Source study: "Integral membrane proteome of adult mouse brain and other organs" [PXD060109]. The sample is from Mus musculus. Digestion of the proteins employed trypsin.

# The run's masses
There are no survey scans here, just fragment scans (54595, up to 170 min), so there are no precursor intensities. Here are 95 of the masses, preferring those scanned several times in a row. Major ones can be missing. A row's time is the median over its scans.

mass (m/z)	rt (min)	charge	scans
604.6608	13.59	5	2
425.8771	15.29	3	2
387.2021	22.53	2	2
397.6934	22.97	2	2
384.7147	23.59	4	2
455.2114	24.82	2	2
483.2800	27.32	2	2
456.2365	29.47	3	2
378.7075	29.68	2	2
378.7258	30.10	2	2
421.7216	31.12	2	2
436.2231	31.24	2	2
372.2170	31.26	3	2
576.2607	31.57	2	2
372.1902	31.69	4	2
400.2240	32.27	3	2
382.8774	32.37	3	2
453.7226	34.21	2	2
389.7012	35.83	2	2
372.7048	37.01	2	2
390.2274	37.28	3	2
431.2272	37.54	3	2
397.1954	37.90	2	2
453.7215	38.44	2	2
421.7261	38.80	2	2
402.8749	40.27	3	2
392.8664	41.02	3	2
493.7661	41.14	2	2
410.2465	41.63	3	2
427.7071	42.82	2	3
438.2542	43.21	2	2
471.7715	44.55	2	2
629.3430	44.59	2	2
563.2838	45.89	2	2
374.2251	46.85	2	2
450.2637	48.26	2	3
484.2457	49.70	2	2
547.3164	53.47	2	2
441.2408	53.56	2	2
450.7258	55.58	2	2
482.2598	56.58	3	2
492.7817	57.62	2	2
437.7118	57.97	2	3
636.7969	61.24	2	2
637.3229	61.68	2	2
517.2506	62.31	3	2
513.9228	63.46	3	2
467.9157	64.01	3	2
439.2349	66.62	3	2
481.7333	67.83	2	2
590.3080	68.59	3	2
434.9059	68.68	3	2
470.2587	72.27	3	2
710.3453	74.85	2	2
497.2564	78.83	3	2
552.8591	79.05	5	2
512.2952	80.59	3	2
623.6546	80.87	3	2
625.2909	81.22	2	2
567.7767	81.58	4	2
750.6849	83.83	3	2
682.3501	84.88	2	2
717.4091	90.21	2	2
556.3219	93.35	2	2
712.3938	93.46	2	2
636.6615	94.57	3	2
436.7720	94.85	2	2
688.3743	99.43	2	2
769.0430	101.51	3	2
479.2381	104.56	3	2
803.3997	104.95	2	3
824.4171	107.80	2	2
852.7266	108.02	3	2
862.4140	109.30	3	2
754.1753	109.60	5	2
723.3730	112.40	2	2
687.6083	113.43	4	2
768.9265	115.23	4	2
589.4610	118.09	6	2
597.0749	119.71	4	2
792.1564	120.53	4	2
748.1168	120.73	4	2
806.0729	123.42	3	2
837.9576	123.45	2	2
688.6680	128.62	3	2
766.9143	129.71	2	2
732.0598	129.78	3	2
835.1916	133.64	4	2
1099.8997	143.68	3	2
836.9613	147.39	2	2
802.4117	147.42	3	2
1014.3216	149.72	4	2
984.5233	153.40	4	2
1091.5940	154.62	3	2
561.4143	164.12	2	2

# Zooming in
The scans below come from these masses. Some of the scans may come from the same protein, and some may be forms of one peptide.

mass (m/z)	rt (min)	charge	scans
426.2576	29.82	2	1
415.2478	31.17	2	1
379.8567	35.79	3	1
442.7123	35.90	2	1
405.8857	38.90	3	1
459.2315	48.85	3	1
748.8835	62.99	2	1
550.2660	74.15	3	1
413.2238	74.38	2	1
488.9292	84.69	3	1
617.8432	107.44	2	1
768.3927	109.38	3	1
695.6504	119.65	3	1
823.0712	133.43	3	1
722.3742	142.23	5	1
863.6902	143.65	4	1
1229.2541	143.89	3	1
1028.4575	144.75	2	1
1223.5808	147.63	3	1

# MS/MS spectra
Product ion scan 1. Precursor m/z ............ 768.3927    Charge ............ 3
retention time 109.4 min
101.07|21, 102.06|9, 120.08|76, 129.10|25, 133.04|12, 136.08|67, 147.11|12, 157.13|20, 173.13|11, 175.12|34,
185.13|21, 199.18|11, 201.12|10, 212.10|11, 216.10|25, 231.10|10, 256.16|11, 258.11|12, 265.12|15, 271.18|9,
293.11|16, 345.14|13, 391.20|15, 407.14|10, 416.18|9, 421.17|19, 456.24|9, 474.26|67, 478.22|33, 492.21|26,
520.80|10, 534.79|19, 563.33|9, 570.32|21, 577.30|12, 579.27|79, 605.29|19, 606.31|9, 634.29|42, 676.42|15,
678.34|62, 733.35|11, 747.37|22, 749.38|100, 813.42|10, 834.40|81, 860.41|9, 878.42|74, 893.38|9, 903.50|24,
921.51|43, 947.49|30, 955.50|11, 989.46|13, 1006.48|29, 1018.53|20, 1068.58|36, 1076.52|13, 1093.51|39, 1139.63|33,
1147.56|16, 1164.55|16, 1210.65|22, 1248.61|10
Annotation: {"y1": 175.12, "y3": 391.20, "y4": 478.22, "y5": 579.27, "y6": 678.34, "y7": 749.38, "y8": 878.42, "y9": 1006.48, "y10": 1093.51, "y11": 1164.55, "b2": 185.13, "b3": 256.16, "b6": 563.33, "b7": 676.42, "b10": 921.51, "b11": 1068.58, "b11(2+)": 534.79, "b12": 1139.63, "b12(2+)": 570.32, "b13": 1210.65, "b17(2+)": 813.42, "y8-H2O": 860.41, "y9-NH3": 989.46, "b10-H2O": 903.50, "a2": 157.13, "internal-LS-CO": 173.13, "internal-LS": 201.12, "internal-SQ": 216.10, "internal-QE": 258.11, "internal-SQE": 345.14, "internal-ASQE": 416.18, "imm(Q)": 101.07, "imm(E)": 102.06, "imm(F)": 120.08}
Assignment: ALALGHLSSAFAASQEAVTSSER
Estimated confidence: 0.99
Also possible: none
Looks chimeric with: YEQAIQC(+57.02)YTEAISLC(+57.02)PTEK/3 at m/z 768.69, with y1 147.11, b2 293.11, b3 421.17, y4 474.26, b4 492.21, b5 605.29, y5 634.29, b6 733.35, y6 747.37, y7 834.40, b7 893.38, y8 947.49, y9 1018.53, y10 1147.56, y11 1248.61

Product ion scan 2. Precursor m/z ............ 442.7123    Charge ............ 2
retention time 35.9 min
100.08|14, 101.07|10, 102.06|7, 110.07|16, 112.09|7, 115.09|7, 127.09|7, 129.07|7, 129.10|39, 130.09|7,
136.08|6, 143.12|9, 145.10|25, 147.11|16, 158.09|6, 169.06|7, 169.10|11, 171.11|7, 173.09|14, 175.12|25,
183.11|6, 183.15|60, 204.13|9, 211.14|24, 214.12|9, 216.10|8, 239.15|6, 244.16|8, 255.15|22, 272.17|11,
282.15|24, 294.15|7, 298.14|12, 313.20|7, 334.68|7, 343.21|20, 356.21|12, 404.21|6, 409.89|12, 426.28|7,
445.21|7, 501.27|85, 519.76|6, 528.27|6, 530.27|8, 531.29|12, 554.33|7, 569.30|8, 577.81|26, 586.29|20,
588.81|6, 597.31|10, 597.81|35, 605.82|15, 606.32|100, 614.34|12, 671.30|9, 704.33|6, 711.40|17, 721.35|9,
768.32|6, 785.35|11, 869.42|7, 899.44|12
Annotation: {"y1": 147.11, "y2": 294.15, "y5": 671.30, "y6": 785.35, "b2": 214.12, "y1-H2O": 129.10, "y1-NH3": 130.09, "y6-CH4SO": 721.35, "y6-NH3": 768.32, "b3-NH3": 298.14, "imm(E)": 102.06}
Assignment: VNTEFM(+15.99)K
Estimated confidence: 0.90
Also possible: none

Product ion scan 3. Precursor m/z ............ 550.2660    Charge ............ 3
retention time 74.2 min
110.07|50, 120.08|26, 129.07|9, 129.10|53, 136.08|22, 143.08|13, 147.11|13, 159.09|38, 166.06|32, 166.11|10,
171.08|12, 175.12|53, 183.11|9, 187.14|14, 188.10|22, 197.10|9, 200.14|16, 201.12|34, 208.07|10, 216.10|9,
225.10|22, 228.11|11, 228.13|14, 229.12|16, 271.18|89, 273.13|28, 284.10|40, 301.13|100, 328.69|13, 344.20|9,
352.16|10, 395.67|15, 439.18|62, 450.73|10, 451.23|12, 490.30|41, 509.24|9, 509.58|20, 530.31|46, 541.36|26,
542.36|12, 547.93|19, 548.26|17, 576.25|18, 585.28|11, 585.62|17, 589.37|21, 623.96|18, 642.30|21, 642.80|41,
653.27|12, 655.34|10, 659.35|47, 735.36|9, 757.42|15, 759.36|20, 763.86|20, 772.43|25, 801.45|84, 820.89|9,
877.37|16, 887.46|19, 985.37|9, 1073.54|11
Annotation: {"y1": 175.12, "y5": 530.31, "y6": 659.35, "y7": 772.43, "y8": 887.46, "y9": 1073.54, "y11(2+)": 655.34, "b2": 225.10, "b5": 576.25, "b7": 877.37, "b7(2+)": 439.18, "a2": 197.10, "a5": 548.26, "internal-GAV": 228.13, "internal-HDV": 352.16, "imm(H)": 110.07, "imm(W)": 159.09}
Assignment: SHDVHWDIEGAVQR
Estimated confidence: 0.99
Also possible: none

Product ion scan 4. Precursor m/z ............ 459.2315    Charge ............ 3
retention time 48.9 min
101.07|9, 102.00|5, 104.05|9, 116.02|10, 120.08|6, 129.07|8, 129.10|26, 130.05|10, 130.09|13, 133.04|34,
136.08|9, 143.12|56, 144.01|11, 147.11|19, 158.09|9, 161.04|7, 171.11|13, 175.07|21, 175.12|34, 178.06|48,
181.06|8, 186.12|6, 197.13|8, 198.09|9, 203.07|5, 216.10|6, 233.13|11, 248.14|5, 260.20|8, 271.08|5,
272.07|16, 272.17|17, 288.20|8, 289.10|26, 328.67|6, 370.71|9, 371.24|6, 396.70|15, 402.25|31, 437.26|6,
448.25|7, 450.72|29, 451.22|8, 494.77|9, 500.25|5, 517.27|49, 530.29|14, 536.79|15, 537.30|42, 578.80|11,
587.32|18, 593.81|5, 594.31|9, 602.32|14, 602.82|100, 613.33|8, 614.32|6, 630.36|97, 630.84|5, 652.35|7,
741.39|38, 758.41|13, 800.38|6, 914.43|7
Annotation: {"y1": 147.11, "y2": 260.20, "y7(2+)": 437.26, "y8(2+)": 494.77, "y9(2+)": 530.29, "y10(2+)": 587.32, "y11(2+)": 630.84, "b2": 203.07, "y1-H2O": 129.10, "y1-NH3": 130.09, "y10-NH3(2+)": 578.80, "a2": 175.07}
Assignment: DSNADRETINLK
Estimated confidence: 0.90
Also possible: none

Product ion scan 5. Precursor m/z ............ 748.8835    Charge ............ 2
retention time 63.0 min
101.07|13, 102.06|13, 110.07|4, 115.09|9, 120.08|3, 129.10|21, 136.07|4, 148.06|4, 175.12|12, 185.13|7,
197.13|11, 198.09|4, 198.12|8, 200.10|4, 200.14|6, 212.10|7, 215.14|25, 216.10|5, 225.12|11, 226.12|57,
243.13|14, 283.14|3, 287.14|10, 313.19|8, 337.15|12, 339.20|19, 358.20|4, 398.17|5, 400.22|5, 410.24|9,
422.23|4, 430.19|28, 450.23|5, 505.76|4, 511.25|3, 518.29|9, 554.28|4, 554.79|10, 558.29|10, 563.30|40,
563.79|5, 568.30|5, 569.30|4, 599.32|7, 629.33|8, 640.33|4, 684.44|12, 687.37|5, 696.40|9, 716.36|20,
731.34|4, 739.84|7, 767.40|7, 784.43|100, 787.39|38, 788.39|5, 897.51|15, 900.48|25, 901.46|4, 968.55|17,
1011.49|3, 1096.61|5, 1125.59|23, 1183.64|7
Annotation: {"y1": 148.06, "y4": 430.19, "y5": 558.29, "y6": 629.33, "y7": 716.36, "y8": 787.39, "y9": 900.48, "y11": 1125.59, "y11(2+)": 563.30, "b2": 243.13, "y11-NH3(2+)": 554.79, "b2-H2O": 225.12, "a1": 102.06, "a2": 215.14, "internal-PQI": 339.20, "internal-PQIA": 410.24, "imm(Q)": 101.07}
Assignment: ELEPQIASAKPNAE
Estimated confidence: 0.99
Also possible: none
Looks chimeric with: LAQSQALPPSSLQR/2 at m/z 748.42, with y1 175.12, b2 185.13, b3 313.19, b4 400.22, b6 599.32, y7 784.43, y8 897.51, y9 968.55, y10 1096.61, y11 1183.64

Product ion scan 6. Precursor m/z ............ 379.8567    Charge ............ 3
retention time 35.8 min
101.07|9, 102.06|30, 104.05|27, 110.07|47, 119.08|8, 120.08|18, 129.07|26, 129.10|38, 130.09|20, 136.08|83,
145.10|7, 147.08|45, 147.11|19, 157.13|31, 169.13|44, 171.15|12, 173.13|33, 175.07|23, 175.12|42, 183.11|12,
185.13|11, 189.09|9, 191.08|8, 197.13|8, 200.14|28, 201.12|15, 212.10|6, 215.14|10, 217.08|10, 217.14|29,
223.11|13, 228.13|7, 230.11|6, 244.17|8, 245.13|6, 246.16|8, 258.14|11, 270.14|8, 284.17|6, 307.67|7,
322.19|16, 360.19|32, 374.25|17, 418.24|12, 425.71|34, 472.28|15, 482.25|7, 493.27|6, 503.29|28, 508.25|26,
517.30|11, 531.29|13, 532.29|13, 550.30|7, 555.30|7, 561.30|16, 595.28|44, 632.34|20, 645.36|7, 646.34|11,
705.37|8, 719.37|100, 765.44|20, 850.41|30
Annotation: {"y1": 175.12, "y3": 374.25, "y4": 503.29, "y5": 632.34, "y6": 719.37, "y6(2+)": 360.19, "y7": 850.41, "y7(2+)": 425.71, "y8(2+)": 482.25, "b2": 175.07, "y5-H2O(2+)": 307.67, "b3-H2O": 270.14, "a2": 147.08, "imm(E)": 102.06, "imm(M)": 104.05}
Assignment: SSLMSEEAKR
Estimated confidence: 0.99
Also possible: none

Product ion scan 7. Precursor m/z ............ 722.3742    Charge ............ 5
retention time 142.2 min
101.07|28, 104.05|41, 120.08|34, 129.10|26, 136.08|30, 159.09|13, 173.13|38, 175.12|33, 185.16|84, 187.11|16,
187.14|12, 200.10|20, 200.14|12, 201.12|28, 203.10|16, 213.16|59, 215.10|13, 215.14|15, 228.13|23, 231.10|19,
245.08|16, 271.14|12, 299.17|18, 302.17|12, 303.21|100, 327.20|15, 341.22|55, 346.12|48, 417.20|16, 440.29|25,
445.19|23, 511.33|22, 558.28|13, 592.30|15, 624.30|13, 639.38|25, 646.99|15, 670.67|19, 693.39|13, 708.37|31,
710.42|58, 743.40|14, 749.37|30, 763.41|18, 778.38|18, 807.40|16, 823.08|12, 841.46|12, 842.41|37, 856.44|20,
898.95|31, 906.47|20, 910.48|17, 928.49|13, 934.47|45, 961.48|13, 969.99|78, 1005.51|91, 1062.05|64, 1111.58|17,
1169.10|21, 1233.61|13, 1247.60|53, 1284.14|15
Annotation: {"y1": 175.12, "y2": 303.21, "y5": 592.30, "y6": 778.38, "y7": 906.47, "y10": 1247.60, "y10(2+)": 624.30, "y12(2+)": 749.37, "y14(2+)": 842.41, "y15(2+)": 898.95, "y16(2+)": 934.47, "y17(2+)": 969.99, "y18(2+)": 1005.51, "y18(3+)": 670.67, "y19(2+)": 1062.05, "y19(3+)": 708.37, "y20(2+)": 1111.58, "y21(2+)": 1169.10, "y22(2+)": 1233.61, "y23(2+)": 1284.14, "y23(3+)": 856.44, "b2": 213.16, "b3": 341.22, "b4": 440.29, "b5": 511.33, "b6": 639.38, "b7": 710.42, "b8": 841.46, "b9": 928.49, "y17-NH3(2+)": 961.48, "b7-NH3": 693.39, "b9-H2O": 910.48, "a2": 185.16, "internal-SL-CO": 173.13, "internal-DV-CO": 187.11, "internal-LT-CO": 187.14, "internal-AQ": 200.10, "internal-VQ-CO": 200.14, "internal-SL": 201.12, "internal-TE-CO": 203.10, "internal-DV": 215.10, "internal-LT": 215.14, "internal-VQ": 228.13, "internal-TE": 231.10, "internal-ED": 245.08, "internal-AQA": 271.14, "internal-QVA": 299.17, "internal-SLT": 302.17, "internal-VQV": 327.20, "internal-TED": 346.12, "internal-TEDV": 445.19, "imm(Q)": 101.07, "imm(M)": 104.05, "imm(W)": 159.09}
Assignment: IVQVAQAMSLTEDVLAAALADHLPEDKWSSDKR
Estimated confidence: 0.99
Also possible: none

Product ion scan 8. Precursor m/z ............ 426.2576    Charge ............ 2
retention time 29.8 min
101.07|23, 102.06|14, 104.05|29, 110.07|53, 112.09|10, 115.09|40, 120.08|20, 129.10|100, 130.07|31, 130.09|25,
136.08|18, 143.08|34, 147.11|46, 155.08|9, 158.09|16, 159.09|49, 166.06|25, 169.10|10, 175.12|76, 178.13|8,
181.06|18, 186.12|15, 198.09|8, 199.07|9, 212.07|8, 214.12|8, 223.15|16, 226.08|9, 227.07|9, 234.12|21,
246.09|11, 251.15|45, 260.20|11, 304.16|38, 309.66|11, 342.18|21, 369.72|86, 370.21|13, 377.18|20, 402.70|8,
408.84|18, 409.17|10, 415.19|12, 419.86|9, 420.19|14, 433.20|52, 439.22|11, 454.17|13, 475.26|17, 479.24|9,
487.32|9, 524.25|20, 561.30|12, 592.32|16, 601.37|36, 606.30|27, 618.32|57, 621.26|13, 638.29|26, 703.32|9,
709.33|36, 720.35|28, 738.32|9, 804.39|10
Annotation: {"y1": 147.11, "y2": 260.20, "y4": 487.32, "y5": 601.37, "y6(2+)": 369.72, "b2": 251.15, "b5": 592.32, "y1-H2O": 129.10, "y1-NH3": 130.09, "a2": 223.15, "internal-NVQ": 342.18, "internal-HNVQ": 479.24, "imm(Q)": 101.07, "imm(H)": 110.07}
Assignment: LHNVQIK
Estimated confidence: 0.99
Also possible: none
Looks chimeric with: AAANFSDR/2 at m/z 426.20, with b2 143.08, y1 175.12, b3 214.12, y3 377.18, y4 524.25, y5 638.29, y6 709.33

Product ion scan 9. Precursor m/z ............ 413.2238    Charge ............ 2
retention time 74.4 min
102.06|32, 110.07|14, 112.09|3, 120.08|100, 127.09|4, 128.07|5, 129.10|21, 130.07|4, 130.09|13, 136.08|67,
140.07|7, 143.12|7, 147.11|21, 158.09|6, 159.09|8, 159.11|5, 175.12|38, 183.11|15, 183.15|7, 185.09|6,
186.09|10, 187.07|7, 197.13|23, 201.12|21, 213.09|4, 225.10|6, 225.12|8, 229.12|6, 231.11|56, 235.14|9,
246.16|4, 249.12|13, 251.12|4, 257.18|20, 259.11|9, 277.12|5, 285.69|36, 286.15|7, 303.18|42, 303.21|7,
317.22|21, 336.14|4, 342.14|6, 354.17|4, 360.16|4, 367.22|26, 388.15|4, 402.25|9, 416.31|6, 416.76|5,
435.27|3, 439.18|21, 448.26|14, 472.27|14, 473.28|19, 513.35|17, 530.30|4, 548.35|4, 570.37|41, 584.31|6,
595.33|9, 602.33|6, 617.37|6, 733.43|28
Annotation: nothing assigned
Assignment: unidentified

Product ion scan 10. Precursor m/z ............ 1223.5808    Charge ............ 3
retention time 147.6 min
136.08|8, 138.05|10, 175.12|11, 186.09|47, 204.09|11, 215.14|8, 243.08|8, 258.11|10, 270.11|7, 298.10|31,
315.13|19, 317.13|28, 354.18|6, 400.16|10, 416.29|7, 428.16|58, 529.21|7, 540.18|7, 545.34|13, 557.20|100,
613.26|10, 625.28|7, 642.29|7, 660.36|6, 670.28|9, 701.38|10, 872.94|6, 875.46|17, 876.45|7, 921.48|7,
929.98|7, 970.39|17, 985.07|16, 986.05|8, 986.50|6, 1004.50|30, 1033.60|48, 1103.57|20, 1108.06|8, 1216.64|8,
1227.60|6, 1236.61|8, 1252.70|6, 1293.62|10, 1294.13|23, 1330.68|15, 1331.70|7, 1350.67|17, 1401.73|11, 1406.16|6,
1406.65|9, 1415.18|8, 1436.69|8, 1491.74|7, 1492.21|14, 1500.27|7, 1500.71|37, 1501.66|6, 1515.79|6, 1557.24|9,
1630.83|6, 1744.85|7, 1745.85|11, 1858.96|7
Annotation: {"y1": 175.12, "y3": 416.29, "y4": 545.34, "y5": 660.36, "y7": 875.46, "y8": 1004.50, "y9": 1103.57, "y10": 1216.64, "y11": 1330.68, "y12": 1401.73, "y12(2+)": 701.38, "y15": 1744.85, "y15(2+)": 872.94, "y22(2+)": 1293.62, "b2": 243.08, "b4": 428.16, "b5": 557.20, "b6": 670.28, "b9": 970.39, "y8-H2O": 986.50, "y21-NH3(2+)": 1227.60, "y24-NH3(2+)": 1406.16, "b5-NH3": 540.18, "a4": 400.16, "a6": 642.29, "internal-GQ": 186.09, "internal-QE": 258.11, "internal-GQE": 315.13, "internal-MGQ": 317.13, "y22(2+) iso1": 1294.13, "y15 iso1": 1745.85}
Assignment: (-17.03)-QMGQEIGNELDEQNEIIDDLANLVENTDEKLR
Estimated confidence: 0.99
Also possible: none

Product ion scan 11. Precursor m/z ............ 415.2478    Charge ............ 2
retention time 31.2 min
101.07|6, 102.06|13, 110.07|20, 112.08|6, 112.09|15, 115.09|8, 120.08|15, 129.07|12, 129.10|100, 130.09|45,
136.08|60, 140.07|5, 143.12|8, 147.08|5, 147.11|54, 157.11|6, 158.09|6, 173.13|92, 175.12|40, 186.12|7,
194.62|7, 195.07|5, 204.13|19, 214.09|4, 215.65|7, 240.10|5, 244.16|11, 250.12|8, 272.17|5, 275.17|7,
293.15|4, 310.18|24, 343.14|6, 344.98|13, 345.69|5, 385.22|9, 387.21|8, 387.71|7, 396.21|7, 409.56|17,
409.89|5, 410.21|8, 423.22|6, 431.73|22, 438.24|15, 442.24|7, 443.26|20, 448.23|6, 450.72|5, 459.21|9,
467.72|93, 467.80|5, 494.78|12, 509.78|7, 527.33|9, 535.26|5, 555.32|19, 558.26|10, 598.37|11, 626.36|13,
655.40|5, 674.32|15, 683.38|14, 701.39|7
Annotation: {"y1": 147.11, "y2": 204.13, "y3": 275.17, "b3": 385.22, "b4": 442.24, "b5": 555.32, "b6": 626.36, "b7": 683.38, "y1-H2O": 129.10, "y1-NH3": 130.09, "y2-H2O": 186.12, "a5": 527.33, "a6": 598.37, "imm(R-NH3)": 112.09}
Assignment: RIDGLAGK
Estimated confidence: 0.98
Also possible: none

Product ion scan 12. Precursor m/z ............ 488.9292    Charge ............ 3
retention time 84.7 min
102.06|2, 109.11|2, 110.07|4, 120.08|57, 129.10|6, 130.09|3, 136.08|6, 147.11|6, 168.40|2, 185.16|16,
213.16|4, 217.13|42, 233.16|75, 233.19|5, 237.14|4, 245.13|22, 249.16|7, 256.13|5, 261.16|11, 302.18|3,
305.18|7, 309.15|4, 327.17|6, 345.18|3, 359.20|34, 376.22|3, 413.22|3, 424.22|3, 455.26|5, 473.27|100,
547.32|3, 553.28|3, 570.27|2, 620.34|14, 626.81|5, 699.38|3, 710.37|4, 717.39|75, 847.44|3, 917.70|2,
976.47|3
Annotation: {"y1": 147.11, "y5": 547.32, "y6": 710.37, "y7": 847.44, "y7(2+)": 424.22, "y8": 976.47, "y9(2+)": 570.27, "y10(2+)": 626.81, "b2": 213.16, "y1-H2O": 129.10, "y1-NH3": 130.09, "a2": 185.16, "imm(E)": 102.06, "imm(H)": 110.07, "imm(Y)": 136.08}
Assignment: LVLYEHYLGTEK
Estimated confidence: 0.90
Also possible: none
Looks chimeric with: FIPFPASAK/2 at m/z 489.28, with b2 261.16, y3 305.18, y5 473.27, y6 620.34, y7 717.39

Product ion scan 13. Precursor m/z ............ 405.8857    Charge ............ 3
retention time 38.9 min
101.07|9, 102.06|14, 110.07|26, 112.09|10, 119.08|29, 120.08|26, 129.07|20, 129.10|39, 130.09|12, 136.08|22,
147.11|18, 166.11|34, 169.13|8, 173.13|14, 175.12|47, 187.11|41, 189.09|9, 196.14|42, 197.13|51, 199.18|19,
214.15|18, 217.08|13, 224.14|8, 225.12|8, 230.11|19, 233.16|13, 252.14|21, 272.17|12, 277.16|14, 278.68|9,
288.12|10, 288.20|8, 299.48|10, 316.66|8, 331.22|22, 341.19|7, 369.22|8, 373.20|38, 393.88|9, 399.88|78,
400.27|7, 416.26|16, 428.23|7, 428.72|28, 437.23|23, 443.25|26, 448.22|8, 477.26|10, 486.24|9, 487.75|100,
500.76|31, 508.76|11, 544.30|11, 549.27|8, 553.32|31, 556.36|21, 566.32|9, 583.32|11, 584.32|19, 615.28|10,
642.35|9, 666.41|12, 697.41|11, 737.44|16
Annotation: {"y1": 175.12, "y2": 331.22, "y2(2+)": 166.11, "y4(2+)": 252.14, "y5(2+)": 316.66, "y6(2+)": 373.20, "y7(2+)": 437.23, "y8(2+)": 487.75, "y9(2+)": 544.30, "y4-NH3": 486.24, "y5-NH3": 615.28, "y7-H2O(2+)": 428.23, "y7-NH3(2+)": 428.72, "b2-H2O": 224.14, "b2-NH3": 225.12, "a1": 101.07, "a2": 214.15, "prec-H2O(3+)": 399.88, "imm(E)": 102.06, "imm(R-NH3)": 112.09}
Assignment: QITQLEGDRR
Estimated confidence: 0.99
Also possible: none

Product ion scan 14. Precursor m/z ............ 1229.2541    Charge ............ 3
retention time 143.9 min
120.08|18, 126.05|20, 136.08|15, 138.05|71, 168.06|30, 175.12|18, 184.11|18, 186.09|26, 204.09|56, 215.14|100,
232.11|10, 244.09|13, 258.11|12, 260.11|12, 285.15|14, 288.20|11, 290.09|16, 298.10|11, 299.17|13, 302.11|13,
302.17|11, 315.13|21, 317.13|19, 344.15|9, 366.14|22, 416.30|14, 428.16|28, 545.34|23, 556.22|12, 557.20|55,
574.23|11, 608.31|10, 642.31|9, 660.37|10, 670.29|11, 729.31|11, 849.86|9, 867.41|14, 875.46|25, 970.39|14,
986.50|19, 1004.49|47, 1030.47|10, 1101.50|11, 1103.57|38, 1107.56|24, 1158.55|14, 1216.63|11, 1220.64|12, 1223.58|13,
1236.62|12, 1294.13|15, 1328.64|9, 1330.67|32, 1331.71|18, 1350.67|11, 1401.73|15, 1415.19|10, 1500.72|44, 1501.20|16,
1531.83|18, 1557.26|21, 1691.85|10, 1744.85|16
Compared with scan 10, this peptide measures about 17.02 Da heavier. Recurring here: that scan's y5, y7, y8, y9, y10, y11, y12 and y15. Shifted by that mass: that scan's b2 to 260.11, b5 to 574.23.
Annotation: {"y1": 175.12, "y2": 288.20, "y3": 416.30, "y4": 545.34, "y5": 660.37, "y7": 875.46, "y8": 1004.49, "y9": 1103.57, "y10": 1216.63, "y11": 1330.67, "y12": 1401.73, "y15": 1744.85, "y19(2+)": 1107.56, "b2": 260.11, "b3": 317.13, "b5": 574.23, "y8-H2O": 986.50, "b4-NH3": 428.16, "b5-H2O": 556.22, "b5-NH3": 557.20, "b6-NH3": 670.29, "b9-NH3": 970.39, "a2": 232.11, "prec-NH3(3+)": 1223.58, "internal-IGN": 285.15, "internal-LAN": 299.17, "internal-GQE": 315.13, "internal-IDD": 344.15}
Assignment: QMGQEIGNELDEQNEIIDDLANLVENTDEKLR
Estimated confidence: 0.99
Also possible: none

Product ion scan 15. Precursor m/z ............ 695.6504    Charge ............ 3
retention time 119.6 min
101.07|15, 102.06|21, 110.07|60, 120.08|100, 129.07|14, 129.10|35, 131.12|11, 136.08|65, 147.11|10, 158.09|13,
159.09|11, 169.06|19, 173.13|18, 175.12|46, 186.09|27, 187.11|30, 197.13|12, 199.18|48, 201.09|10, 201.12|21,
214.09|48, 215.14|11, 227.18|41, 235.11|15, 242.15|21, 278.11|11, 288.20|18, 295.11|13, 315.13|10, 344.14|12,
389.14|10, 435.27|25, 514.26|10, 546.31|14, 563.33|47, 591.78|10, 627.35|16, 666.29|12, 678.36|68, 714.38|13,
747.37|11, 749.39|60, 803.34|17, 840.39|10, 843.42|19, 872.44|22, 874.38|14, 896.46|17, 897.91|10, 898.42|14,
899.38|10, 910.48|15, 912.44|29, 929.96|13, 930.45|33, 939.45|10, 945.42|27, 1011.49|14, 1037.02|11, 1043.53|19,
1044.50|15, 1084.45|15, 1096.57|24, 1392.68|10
Annotation: {"y1": 175.12, "y2": 288.20, "y3": 435.27, "y4": 563.33, "y5": 678.36, "y6": 749.39, "y7": 896.46, "y8": 1011.49, "b2": 186.09, "b8": 874.38, "y4-NH3": 546.31, "b2-NH3": 169.06, "a2": 158.09, "internal-ADQ": 315.13, "imm(Q)": 101.07, "imm(E)": 102.06, "imm(F)": 120.08}
Assignment: GQNDLM(+57.02)GTAEDFADQFLR
Estimated confidence: 0.45
Also possible: GQND(+57.02)LMGTAEDFADQFLR 0.25; none of these 0.30

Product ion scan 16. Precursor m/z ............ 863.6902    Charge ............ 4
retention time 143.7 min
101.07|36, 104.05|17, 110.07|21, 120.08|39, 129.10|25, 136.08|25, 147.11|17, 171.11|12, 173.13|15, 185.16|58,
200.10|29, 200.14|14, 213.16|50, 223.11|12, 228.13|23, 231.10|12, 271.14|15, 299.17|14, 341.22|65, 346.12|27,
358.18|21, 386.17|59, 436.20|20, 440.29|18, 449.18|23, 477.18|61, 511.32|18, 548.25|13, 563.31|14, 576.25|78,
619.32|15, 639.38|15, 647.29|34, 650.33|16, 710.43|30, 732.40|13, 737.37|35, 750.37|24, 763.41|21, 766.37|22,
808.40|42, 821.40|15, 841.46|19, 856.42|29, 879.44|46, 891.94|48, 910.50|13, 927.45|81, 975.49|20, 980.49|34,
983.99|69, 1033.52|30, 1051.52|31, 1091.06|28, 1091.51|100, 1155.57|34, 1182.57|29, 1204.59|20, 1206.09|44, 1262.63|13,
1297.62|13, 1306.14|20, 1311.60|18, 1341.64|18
Against scan 7, this peptide measures about 156.10 Da lighter. Shared peaks include that scan's b2, b3, b4, b5, b6, b7 and b8. Moved by the same mass, divided by the ion's charge: scan 7's y2 to 147.11 (y1 here), y5 to 436.20 (y4 here), y7 to 750.37 (y6 here), y10 to 1091.51 (y9 here), y16(2+) to 856.42 (y15(2+) here).
Annotation: {"y1": 147.11, "y4": 436.20, "y6": 750.37, "y9": 1091.51, "y10": 1204.59, "y11": 1341.64, "y15(2+)": 856.42, "y16(2+)": 891.94, "y17(2+)": 927.45, "y18(2+)": 983.99, "y19(2+)": 1033.52, "y20(2+)": 1091.06, "y21(2+)": 1155.57, "y22(2+)": 1206.09, "y23(2+)": 1262.63, "y24(2+)": 1306.14, "b2": 213.16, "b3": 341.22, "b4": 440.29, "b5": 511.32, "b6": 639.38, "b7": 710.43, "b8": 841.46, "y1-H2O": 129.10, "y18-NH3(2+)": 975.49, "y24-NH3(2+)": 1297.62, "b9-H2O": 910.50, "a2": 185.16, "internal-VA": 171.11, "internal-AQ": 200.10, "internal-VQ-CO": 200.14, "internal-VQ": 228.13, "internal-TE": 231.10, "internal-AQA": 271.14, "internal-QVA": 299.17, "internal-TED": 346.12, "imm(Q)": 101.07, "imm(M)": 104.05, "imm(H)": 110.07}
Assignment: IVQVAQAMSLTEDVLAAALADHLPEDKWSSDK
Estimated confidence: 0.99
Also possible: none

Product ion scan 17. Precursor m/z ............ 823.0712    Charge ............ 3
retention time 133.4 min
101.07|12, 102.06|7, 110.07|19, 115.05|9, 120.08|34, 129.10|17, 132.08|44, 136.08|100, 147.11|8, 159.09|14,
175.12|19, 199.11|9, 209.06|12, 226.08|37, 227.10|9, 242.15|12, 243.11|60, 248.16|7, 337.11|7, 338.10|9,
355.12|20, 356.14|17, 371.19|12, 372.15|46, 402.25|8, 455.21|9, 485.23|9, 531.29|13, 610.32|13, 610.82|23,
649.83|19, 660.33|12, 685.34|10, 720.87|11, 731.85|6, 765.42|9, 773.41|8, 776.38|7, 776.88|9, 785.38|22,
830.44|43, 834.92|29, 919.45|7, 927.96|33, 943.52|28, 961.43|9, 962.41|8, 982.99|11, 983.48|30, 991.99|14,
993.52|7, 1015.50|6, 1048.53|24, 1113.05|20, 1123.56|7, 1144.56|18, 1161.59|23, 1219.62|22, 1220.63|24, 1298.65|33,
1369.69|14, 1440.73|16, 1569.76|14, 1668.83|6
Annotation: nothing assigned
Assignment: unassigned

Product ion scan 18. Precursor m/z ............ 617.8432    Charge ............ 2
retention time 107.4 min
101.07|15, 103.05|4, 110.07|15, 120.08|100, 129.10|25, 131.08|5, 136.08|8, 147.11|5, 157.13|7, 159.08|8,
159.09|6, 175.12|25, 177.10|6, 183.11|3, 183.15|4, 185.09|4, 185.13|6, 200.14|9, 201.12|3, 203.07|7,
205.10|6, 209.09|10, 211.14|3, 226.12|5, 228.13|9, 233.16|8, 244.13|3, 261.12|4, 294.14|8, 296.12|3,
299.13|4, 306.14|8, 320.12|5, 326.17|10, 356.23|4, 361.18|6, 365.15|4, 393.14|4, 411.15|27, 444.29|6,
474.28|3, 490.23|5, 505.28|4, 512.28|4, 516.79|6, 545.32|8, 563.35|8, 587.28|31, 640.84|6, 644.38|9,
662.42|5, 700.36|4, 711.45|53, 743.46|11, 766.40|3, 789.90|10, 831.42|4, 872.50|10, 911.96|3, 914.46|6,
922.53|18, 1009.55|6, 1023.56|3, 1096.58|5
Annotation: {"y1": 175.12, "y4": 444.29, "y7": 711.45, "y7(2+)": 356.23, "b2": 209.09, "b3": 296.12, "b4": 411.15, "y9-NH3": 922.53, "y10-NH3(2+)": 505.28, "b4-H2O": 393.14, "internal-DLP": 326.17, "imm(Q)": 101.07}
Assignment: (-17.03)-QPSDLPGIVAVR
Estimated confidence: 0.99
Also possible: none
Looks chimeric with: TGFINLDKPSNPSSHEVVAWIR/4 at m/z 617.57, with b2 159.08, b3 306.14, y3 474.28, y4 545.32, y5 644.38, y6 743.46, y7 872.50, y8 1009.55, y9 1096.58

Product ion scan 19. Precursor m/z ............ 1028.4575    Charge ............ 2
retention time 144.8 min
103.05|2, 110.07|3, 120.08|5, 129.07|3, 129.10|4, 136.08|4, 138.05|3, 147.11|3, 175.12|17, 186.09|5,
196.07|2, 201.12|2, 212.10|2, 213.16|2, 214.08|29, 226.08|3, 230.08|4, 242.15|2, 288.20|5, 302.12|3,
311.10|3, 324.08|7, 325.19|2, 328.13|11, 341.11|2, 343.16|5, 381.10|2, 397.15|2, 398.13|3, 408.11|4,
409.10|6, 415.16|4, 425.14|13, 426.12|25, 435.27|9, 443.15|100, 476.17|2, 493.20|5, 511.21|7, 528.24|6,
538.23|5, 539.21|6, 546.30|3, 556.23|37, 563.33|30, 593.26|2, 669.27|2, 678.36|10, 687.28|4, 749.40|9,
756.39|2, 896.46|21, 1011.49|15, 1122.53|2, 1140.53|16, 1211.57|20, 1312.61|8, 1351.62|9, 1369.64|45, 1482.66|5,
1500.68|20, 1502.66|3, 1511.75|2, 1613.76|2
Annotation: {"y1": 175.12, "y2": 288.20, "y3": 435.27, "y4": 563.33, "y5": 678.36, "y6": 749.40, "y7": 896.46, "y8": 1011.49, "y9": 1140.53, "y10": 1211.57, "y11": 1312.61, "y12": 1369.64, "y13": 1500.68, "y14": 1613.76, "b2": 214.08, "b3": 328.13, "b4": 443.15, "b5": 556.23, "b6": 687.28, "y4-NH3": 546.30, "y9-H2O": 1122.53, "y12-H2O": 1351.62, "y13-H2O": 1482.66, "b2-H2O": 196.07, "b3-NH3": 311.10, "b4-H2O": 425.14, "b4-NH3": 426.12, "b5-H2O": 538.23, "b5-NH3": 539.21, "b6-H2O": 669.27, "a2": 186.09, "a4": 415.16, "internal-ND": 230.08, "internal-NDL": 343.16, "imm(F)": 120.08}
Assignment: (+27.99)-GQNDLMGTAEDFADQFLR
Estimated confidence: 0.60
Also possible: none of these 0.40

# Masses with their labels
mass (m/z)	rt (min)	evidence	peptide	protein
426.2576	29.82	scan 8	LHNVQIK	Cd86
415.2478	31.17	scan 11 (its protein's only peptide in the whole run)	RIDGLAGK	Kcnn4 (rests on one peptide)
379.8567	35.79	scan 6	SSLMSEEAKR	Stx8
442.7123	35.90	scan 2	VNTEFM(+15.99)K	Tpp1
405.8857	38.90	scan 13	QITQLEGDRR	Stx8
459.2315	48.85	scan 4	DSNADRETINLK	Cd86
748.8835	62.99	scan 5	ELEPQIASAKPNAE	Cd86
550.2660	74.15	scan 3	SHDVHWDIEGAVQR	Pigs
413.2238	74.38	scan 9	not assigned	-
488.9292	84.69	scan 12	LVLYEHYLGTEK	Cd86
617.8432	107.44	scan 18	(-17.03)-QPSDLPGIVAVR	Capn5
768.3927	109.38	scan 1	ALALGHLSSAFAASQEAVTSSER	Pigs
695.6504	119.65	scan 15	GQNDLM(+57.02)GTAEDFADQFLR (only a guess)	Surf4, if the peptide is right
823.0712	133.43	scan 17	not assigned	-
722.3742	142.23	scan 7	IVQVAQAMSLTEDVLAAALADHLPEDKWSSDKR	Pigs
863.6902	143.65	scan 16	IVQVAQAMSLTEDVLAAALADHLPEDKWSSDK	Pigs
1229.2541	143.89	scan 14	QMGQEIGNELDEQNEIIDDLANLVENTDEKLR	Stx8
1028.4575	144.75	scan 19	(+27.99)-GQNDLMGTAEDFADQFLR (uncertain)	Surf4, if the peptide is right
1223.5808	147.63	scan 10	(-17.03)-QMGQEIGNELDEQNEIIDDLANLVENTDEKLR	Stx8

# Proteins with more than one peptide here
- Scans 1, 3, 7 and 16: 4 peptides of GPI-anchor transamidase component PIGS (Pigs, Q6PD26). These scans cover residues 186-218, 240-253 and 478-500 of its 555 residues.
- Scans 4, 5, 8 and 12: 4 peptides of T-lymphocyte activation antigen CD86 (Cd86, P42082). These scans cover residues 63-74, 97-103 and 284-309 of its 309 residues.
- Scans 6, 10, 13 and 14: 3 peptides of Syntaxin-8 (Stx8, O88983). These scans cover residues 70-79, 109-118 and 167-198 of its 236 residues.